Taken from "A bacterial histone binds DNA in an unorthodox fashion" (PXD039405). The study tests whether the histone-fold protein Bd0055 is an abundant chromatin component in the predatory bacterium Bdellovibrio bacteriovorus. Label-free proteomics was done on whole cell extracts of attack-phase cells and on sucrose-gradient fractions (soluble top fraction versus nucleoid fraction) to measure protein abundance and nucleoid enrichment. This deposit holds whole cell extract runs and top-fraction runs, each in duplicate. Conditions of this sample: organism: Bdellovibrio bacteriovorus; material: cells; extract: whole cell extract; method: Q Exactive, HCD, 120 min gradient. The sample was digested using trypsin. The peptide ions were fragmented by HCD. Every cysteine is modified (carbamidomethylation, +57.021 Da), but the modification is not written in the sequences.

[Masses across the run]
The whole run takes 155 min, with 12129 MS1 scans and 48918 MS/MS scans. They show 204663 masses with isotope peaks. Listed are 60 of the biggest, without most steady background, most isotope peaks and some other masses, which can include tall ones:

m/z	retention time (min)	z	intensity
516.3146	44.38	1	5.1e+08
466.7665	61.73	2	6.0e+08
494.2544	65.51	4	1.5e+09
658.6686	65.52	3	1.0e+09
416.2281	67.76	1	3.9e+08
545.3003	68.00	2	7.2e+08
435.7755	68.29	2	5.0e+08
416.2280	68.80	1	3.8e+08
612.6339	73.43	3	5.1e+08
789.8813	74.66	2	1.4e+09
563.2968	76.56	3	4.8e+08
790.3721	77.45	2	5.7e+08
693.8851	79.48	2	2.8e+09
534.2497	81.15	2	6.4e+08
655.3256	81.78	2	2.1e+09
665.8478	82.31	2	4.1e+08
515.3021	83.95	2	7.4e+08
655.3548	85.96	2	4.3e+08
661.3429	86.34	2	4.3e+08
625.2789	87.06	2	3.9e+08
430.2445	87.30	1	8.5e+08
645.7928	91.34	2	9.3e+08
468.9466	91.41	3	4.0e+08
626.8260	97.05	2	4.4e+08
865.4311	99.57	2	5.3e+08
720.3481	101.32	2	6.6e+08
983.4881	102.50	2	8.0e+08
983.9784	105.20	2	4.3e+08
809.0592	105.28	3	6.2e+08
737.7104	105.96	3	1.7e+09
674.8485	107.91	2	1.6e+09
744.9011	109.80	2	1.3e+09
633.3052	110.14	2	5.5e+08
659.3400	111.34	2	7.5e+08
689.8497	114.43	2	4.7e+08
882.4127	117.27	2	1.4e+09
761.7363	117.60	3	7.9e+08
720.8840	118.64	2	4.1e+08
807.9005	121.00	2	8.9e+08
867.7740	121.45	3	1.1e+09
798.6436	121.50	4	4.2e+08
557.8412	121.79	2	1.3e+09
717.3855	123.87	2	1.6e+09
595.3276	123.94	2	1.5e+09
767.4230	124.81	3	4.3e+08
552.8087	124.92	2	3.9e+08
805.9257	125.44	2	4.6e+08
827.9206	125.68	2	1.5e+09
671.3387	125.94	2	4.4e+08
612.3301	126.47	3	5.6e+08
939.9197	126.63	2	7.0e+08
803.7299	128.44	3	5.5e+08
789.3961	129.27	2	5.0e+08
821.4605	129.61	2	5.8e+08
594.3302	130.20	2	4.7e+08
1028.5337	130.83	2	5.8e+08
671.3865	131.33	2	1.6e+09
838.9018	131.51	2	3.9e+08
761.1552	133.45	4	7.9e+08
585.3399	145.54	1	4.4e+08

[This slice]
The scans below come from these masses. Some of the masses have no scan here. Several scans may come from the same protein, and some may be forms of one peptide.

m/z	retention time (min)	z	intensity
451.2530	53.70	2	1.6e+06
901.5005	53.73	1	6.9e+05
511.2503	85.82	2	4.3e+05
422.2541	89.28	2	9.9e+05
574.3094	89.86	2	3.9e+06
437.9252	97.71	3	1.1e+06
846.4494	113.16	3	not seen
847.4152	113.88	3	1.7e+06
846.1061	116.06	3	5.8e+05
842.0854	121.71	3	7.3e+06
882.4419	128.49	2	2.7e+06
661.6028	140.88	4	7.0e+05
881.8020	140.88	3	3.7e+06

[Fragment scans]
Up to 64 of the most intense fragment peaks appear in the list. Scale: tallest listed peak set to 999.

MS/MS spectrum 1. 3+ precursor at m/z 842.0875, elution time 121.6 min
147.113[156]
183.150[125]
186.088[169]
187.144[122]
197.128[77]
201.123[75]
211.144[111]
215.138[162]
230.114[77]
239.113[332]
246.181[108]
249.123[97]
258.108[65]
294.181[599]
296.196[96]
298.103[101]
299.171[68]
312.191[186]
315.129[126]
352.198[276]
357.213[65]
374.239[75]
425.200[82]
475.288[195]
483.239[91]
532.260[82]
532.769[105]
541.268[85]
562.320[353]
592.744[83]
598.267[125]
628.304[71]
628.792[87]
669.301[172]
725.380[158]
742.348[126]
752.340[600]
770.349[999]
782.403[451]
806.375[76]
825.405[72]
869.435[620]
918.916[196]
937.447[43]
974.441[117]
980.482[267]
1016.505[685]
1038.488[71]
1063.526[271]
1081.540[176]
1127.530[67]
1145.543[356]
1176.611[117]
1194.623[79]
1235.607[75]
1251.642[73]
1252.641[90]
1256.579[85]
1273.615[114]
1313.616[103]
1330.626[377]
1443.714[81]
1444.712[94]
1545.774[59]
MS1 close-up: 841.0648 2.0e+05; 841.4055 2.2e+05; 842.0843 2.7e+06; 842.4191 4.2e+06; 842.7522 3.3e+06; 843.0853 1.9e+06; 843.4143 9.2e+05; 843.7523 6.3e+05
Interpretation: THLMDATPLTLGQEFSGYSTQVK
Conf.: firm
Source protein: Fumarate hydratase class II (fumC, Q6MNE0)
Ions assigned: 147.113 y1, 246.181 y2, 374.239 y3, 475.288 y4, 562.320 y5, 725.380 y6, 782.403 y7, 869.435 y8, 1016.505 y9, 1145.543 y10, 1273.615 y11, 1330.626 y12, 1443.714 y13, 239.113 b2, 352.198 b3, 483.239 b4, 598.267 b5, 669.301 b6, 770.349 b7, 980.482 b9, 1081.540 b10, 541.268 b10++, 1194.623 b11, 1251.642 b12, 357.213 y3-NH3, 1127.530 y10-H2O, 1256.579 y11-NH3, 628.304 y11-H2O++, 628.792 y11-NH3++, 1313.616 y12-NH3, 752.340 b7-H2O, 425.200 b8-H2O++, 1063.526 b10-H2O, 532.260 b10-H2O++, 1176.611 b11-H2O, 183.150 int(PL-CO), 186.088 int(GQ), 187.144 int(LT-CO), 197.128 int(LT-H2O), 211.144 int(PL), 215.138 int(LT), 230.114 int(TQ), 258.108 int(QE), 294.181 int(TPL-H2O), 299.171 int(LGQ), 312.191 int(TPL), 315.129 int(GQE), 1252.641 b12 iso1, 1444.712 y13 iso1

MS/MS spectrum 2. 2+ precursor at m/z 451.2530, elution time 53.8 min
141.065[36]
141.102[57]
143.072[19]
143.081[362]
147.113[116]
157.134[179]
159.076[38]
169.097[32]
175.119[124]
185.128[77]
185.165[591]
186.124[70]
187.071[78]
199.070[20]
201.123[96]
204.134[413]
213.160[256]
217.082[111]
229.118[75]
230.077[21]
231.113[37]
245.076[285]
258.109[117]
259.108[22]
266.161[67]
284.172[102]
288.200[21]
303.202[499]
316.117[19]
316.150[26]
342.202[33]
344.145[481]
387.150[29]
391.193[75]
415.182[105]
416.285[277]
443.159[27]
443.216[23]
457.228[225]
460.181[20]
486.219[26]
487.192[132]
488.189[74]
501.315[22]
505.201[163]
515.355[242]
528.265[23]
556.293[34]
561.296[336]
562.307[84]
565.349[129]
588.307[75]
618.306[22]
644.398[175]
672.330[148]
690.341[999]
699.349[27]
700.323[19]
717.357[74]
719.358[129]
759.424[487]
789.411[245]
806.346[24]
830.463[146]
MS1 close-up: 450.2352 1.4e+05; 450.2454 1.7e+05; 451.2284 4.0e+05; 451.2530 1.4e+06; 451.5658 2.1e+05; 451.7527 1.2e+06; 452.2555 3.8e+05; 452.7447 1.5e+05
Interpretation: AADEVIVGK
Conf.: firm
Source protein: Fumarate hydratase class II (fumC, Q6MNE0)
Ions assigned: 147.113 y1, 204.134 y2, 303.202 y3, 416.285 y4, 515.355 y5, 644.398 y6, 759.424 y7, 830.463 y8, 143.081 b2, 258.109 b3, 387.150 b4, 486.219 b5, 186.124 y2-H2O, 342.202 int(EVI), 344.145 int(DEV), 415.182 int(ADEV), 457.228 int(DEVI)

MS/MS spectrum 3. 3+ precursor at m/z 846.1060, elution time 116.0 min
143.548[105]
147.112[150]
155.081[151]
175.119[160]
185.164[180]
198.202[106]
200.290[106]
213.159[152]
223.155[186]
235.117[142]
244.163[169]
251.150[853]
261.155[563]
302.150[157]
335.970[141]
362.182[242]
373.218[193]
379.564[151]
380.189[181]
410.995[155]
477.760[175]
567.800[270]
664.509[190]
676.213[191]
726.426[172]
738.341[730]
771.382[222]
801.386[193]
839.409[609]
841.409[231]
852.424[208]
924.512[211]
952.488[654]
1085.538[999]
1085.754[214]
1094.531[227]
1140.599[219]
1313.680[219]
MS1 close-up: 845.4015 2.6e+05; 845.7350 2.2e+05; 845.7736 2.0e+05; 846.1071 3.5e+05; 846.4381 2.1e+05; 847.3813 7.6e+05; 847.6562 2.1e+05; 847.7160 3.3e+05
Interpretation: HLEQSLMLVTALNPHIGYDNAAK with an M+1 precursor
Conf.: good
Source protein: Fumarate hydratase class II (fumC, Q6MNE0)
Ions assigned: 147.112 y1, 738.341 y7, 1085.538 y10, 251.150 b2, 380.189 b3, 839.409 b7, 952.488 b8, 362.182 b3-H2O, 567.800 b10-H2O++, 223.155 a2, 185.164 int(LV-CO), 213.159 int(LV), 235.117 int(PH)

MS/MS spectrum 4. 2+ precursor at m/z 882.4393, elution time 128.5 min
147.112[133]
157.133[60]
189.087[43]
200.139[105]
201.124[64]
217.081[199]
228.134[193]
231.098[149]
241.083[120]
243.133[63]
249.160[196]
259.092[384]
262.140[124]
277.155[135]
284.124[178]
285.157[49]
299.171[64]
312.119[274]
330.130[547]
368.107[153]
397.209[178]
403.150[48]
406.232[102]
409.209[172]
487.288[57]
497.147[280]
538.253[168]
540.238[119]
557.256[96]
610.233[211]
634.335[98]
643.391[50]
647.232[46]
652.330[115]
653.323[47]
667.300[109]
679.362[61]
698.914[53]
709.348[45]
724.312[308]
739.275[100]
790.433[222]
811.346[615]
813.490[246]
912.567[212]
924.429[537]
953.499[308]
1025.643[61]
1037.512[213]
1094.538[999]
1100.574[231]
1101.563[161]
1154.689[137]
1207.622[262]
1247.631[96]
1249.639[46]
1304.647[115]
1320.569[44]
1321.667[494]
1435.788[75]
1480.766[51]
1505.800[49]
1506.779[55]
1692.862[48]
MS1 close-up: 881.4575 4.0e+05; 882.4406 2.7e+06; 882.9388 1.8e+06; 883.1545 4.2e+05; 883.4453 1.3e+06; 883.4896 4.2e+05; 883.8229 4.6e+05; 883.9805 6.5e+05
Interpretation: EEAINLGLLSGEEFDK
Conf.: firm
Source protein: Fumarate hydratase class II (fumC, Q6MNE0)
Ions assigned: 147.112 y1, 262.140 y2, 409.209 y3, 538.253 y4, 667.300 y5, 724.312 y6, 811.346 y7, 924.429 y8, 1037.512 y9, 1094.538 y10, 1207.622 y11, 1321.667 y12, 1505.800 y14, 259.092 b2, 330.130 b3, 557.256 b5, 1304.647 y12-NH3, 241.083 b2-H2O, 312.119 b3-H2O, 540.238 b5-NH3, 652.330 b6-H2O, 653.323 b6-NH3, 709.348 b7-H2O, 231.098 a2, 200.139 int(IN-CO), 201.124 int(LS), 228.134 int(IN), 285.157 int(NLG), 299.171 int(AIN)

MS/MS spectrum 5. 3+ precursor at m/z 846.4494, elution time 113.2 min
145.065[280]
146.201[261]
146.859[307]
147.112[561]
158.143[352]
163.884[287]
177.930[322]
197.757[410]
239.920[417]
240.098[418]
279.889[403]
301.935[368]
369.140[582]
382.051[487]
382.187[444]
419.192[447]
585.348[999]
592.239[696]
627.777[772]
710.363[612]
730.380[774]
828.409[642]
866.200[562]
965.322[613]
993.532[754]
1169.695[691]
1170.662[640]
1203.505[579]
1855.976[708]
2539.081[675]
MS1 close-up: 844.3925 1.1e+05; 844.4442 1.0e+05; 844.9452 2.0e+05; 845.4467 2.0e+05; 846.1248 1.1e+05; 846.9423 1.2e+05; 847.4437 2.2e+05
Interpretation: no confident match

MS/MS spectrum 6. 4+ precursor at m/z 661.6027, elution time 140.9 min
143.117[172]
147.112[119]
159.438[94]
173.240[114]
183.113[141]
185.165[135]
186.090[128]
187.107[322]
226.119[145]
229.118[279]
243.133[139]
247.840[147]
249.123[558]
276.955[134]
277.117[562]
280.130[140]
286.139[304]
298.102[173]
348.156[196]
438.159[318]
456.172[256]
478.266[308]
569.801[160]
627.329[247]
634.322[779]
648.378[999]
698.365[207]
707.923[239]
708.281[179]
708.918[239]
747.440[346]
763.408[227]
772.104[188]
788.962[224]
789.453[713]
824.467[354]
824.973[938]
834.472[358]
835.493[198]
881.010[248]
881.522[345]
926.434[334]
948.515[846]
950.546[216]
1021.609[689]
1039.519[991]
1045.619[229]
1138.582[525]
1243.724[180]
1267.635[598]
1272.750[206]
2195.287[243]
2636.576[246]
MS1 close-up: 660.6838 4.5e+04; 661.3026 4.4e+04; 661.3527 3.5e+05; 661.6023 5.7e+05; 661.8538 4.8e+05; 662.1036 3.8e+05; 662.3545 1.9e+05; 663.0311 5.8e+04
Interpretation: FEALAAHDALVEVSGALNSVAVSLMK with an M+1 precursor
Conf.: good
Source protein: Fumarate hydratase class II (fumC, Q6MNE0)
Ions assigned: 147.112 y1, 478.266 y4, 648.378 y6, 747.440 y7, 834.472 y8, 948.515 y9, 277.117 b2, 348.156 b3, 926.434 b9, 1039.519 b10, 1138.582 b11, 569.801 b11++, 1267.635 b12, 634.322 b12++, 249.123 a2, 187.107 int(VS), 229.118 int(VE)

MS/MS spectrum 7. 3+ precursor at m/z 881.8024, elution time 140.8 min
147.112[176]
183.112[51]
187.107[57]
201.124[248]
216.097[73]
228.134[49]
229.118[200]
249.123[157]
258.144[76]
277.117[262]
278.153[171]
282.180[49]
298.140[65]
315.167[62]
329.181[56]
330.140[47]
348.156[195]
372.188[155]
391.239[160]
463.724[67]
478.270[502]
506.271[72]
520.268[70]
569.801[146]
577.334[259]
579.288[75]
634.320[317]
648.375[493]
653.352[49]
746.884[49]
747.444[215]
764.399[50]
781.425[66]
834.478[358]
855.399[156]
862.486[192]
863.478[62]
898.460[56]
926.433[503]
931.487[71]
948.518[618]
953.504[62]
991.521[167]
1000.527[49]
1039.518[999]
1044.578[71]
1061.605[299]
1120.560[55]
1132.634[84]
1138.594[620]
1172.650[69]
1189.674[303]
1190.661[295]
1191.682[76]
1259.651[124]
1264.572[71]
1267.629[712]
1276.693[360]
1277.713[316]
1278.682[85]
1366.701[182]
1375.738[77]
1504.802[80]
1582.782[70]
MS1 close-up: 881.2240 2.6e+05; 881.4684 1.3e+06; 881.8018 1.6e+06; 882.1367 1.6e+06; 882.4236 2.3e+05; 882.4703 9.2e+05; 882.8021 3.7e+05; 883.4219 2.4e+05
Interpretation: FEALAAHDALVEVSGALNSVAVSLMK with an M+1 precursor
Conf.: firm
Source protein: Fumarate hydratase class II (fumC, Q6MNE0)
Ions assigned: 147.112 y1, 278.153 y2, 391.239 y3, 478.270 y4, 577.334 y5, 648.375 y6, 747.444 y7, 834.478 y8, 948.518 y9, 1061.605 y10, 1132.634 y11, 1189.674 y12, 1276.693 y13, 1375.738 y14, 1504.802 y15, 277.117 b2, 348.156 b3, 855.399 b8, 926.433 b9, 463.724 b9++, 1039.518 b10, 520.268 b10++, 1138.594 b11, 569.801 b11++, 1267.629 b12, 634.320 b12++, 1366.701 b13, 931.487 y9-NH3, 1044.578 y10-NH3, 1172.650 y12-NH3, 1259.651 y13-NH3, 330.140 b3-H2O, 1120.560 b11-H2O, 746.884 b15-H2O++, 249.123 a2, 183.112 int(SL-H2O), 187.107 int(VS), 201.124 int(SL), 216.097 int(SGA), 228.134 int(LN), 229.118 int(VE), 258.144 int(SVA), 315.167 int(LNS), 329.181 int(SGAL), 372.188 int(NSVA)

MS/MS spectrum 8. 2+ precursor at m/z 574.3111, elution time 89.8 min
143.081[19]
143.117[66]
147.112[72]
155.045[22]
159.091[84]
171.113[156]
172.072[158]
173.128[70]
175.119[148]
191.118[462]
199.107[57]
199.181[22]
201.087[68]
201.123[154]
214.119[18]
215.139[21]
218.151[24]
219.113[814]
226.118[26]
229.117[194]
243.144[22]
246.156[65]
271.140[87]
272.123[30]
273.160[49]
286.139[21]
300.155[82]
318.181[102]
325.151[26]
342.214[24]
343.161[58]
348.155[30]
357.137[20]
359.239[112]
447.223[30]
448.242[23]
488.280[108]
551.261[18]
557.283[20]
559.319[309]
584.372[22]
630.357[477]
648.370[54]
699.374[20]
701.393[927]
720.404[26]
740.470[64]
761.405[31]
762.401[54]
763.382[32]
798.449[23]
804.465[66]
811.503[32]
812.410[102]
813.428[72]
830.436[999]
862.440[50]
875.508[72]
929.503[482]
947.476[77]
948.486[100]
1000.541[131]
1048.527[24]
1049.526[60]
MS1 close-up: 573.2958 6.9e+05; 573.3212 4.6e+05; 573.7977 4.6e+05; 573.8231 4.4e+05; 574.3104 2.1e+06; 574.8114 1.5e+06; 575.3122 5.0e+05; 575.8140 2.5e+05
Interpretation: FAVEAAAEIAR
Conf.: firm
Source protein: Fumarate hydratase class II (fumC, Q6MNE0)
Ions assigned: 175.119 y1, 246.156 y2, 359.239 y3, 488.280 y4, 559.319 y5, 630.357 y6, 701.393 y7, 830.436 y8, 929.503 y9, 1000.541 y10, 219.113 b2, 318.181 b3, 447.223 b4, 342.214 y3-NH3, 191.118 a2, 143.081 int(AA), 143.117 int(AV-CO), 171.113 int(AV), 201.087 int(EA), 201.123 int(VE-CO), 214.119 int(AAA), 229.117 int(VE), 272.123 int(EAA), 300.155 int(AVE), 343.161 int(EAAA)

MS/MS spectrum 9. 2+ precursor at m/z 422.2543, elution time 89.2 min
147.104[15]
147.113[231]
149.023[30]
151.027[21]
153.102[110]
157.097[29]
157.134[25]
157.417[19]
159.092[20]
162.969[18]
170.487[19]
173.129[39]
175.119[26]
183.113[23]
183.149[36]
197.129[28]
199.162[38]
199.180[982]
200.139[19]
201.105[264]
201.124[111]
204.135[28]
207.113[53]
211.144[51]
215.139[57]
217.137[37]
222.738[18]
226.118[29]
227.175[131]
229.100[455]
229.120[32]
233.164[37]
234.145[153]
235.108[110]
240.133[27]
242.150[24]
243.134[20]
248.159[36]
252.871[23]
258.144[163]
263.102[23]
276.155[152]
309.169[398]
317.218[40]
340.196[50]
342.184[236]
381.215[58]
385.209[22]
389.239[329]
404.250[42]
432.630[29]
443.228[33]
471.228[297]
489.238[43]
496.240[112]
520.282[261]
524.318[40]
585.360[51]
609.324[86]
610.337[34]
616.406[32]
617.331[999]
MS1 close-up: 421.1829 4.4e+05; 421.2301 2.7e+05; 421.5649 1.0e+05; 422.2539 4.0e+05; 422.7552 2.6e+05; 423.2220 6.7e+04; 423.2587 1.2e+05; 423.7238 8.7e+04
Interpretation: LIPMLEK
Conf.: firm
Source protein: Fumarate hydratase class II (fumC, Q6MNE0)
Ions assigned: 147.113 y1, 276.155 y2, 389.239 y3, 520.282 y4, 617.331 y5, 309.169 y5++, 227.175 b2, 258.144 y2-H2O, 199.180 a2, 183.149 int(IP-CO), 201.105 int(PM-CO), 211.144 int(IP), 215.139 int(LE-CO), 229.100 int(PM), 243.134 int(LE), 342.184 int(IPM), 471.228 int(PMLE)

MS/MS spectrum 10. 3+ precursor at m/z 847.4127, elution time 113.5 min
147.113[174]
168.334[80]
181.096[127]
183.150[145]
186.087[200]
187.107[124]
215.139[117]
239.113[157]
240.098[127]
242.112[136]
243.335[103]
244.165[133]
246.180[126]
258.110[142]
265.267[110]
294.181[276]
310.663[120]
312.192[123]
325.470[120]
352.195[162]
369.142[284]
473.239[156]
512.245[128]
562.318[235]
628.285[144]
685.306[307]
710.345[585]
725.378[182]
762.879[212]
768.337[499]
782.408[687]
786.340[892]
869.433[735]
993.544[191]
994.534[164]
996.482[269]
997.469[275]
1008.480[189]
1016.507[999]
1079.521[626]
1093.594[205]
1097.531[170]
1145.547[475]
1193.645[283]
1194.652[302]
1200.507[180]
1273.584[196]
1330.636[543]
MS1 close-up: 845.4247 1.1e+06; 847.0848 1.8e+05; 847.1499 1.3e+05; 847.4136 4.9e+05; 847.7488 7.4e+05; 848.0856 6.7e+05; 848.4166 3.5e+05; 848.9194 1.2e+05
Relative to scan 1, the neutral mass is about 15.98 Da heavier. Recurring here: that scan's y2, y5, y6, y7, y8, y9, y10 and y12. Shifted by that mass: that scan's b7 to 786.340, b10 to 1097.531.
Interpretation: THLM[Oxidation]DATPLTLGQEFSGYSTQVK
Conf.: firm
Source protein: Fumarate hydratase class II (fumC, Q6MNE0)
Ions assigned: 147.113 y1, 246.180 y2, 562.318 y5, 725.378 y6, 782.408 y7, 869.433 y8, 1016.507 y9, 1145.547 y10, 1273.584 y11, 1330.636 y12, 239.113 b2, 352.195 b3, 685.306 b6, 786.340 b7, 996.482 b9, 1097.531 b10, 762.879 b14++, 768.337 b7-H2O, 1079.521 b10-H2O, 186.087 int(GQ), 215.139 int(LT), 240.098 int(QE-H2O), 258.110 int(QE), 294.181 int(TPL-H2O), 312.192 int(TPL)

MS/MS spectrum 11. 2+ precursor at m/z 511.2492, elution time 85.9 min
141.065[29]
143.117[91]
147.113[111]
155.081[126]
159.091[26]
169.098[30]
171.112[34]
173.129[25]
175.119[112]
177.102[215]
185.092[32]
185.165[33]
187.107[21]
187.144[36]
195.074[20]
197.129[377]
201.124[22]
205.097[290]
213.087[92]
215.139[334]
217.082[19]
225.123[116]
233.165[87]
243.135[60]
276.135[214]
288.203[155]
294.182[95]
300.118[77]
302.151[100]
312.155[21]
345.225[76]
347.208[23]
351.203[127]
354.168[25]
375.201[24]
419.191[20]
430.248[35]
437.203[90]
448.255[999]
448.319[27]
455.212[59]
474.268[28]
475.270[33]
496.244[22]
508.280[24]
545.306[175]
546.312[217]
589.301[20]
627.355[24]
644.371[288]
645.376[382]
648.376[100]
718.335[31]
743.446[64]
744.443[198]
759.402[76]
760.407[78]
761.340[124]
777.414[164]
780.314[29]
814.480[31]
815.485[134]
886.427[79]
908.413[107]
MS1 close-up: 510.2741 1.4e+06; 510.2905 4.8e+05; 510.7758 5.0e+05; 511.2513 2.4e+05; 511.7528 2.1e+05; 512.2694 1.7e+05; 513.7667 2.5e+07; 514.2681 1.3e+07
Interpretation: not identified
Some peaks fit a peptide that may have been co-isolated: GFAVVAEAVR/2 at m/z 509.79, with 175.119 y1, 205.097 b2, 276.135 b3, 345.225 y3, 375.201 b4, 474.268 b5, 545.306 b6, 644.371 y6, 743.446 y7, 814.480 y8

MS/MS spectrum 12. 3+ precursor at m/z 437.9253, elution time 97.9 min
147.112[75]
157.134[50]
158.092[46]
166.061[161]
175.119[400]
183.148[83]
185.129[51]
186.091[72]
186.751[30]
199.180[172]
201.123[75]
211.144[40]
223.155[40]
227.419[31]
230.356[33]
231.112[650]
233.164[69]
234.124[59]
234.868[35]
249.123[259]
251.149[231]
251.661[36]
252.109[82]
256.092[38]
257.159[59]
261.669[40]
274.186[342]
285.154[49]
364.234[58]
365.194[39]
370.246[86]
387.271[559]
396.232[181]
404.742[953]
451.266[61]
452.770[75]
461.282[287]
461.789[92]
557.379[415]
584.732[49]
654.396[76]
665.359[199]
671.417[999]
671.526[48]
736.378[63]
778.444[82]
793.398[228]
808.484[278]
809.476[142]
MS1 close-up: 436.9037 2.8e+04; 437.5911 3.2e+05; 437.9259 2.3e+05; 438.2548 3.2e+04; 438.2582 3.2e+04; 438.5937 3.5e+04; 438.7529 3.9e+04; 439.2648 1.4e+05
Interpretation: none found

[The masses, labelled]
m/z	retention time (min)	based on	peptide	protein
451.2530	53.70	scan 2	AADEVIVGK	fumC
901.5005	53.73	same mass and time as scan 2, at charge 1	AADEVIVGK	fumC
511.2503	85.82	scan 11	unassigned	-
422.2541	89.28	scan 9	LIPMLEK	fumC
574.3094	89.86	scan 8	FAVEAAAEIAR	fumC
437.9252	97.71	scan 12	unassigned	-
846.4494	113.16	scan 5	unassigned	-
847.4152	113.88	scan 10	THLM[Oxidation]DATPLTLGQEFSGYSTQVK	fumC
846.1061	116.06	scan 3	HLEQSLMLVTALNPHIGYDNAAK with an M+1 precursor	fumC
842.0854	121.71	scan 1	THLMDATPLTLGQEFSGYSTQVK	fumC
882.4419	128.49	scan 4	EEAINLGLLSGEEFDK	fumC
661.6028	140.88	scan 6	FEALAAHDALVEVSGALNSVAVSLMK with an M+1 precursor	fumC
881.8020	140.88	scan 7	FEALAAHDALVEVSGALNSVAVSLMK with an M+1 precursor	fumC

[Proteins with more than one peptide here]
- Scans 1, 2, 3, 4, 6, 7, 8, 9 and 10: 7 peptides of Fumarate hydratase class II (fumC, Q6MNE0). These scans cover residues 79-87, 162-168, 189-211, 244-254, 267-292, 403-425 and 439-454 of its 466 residues.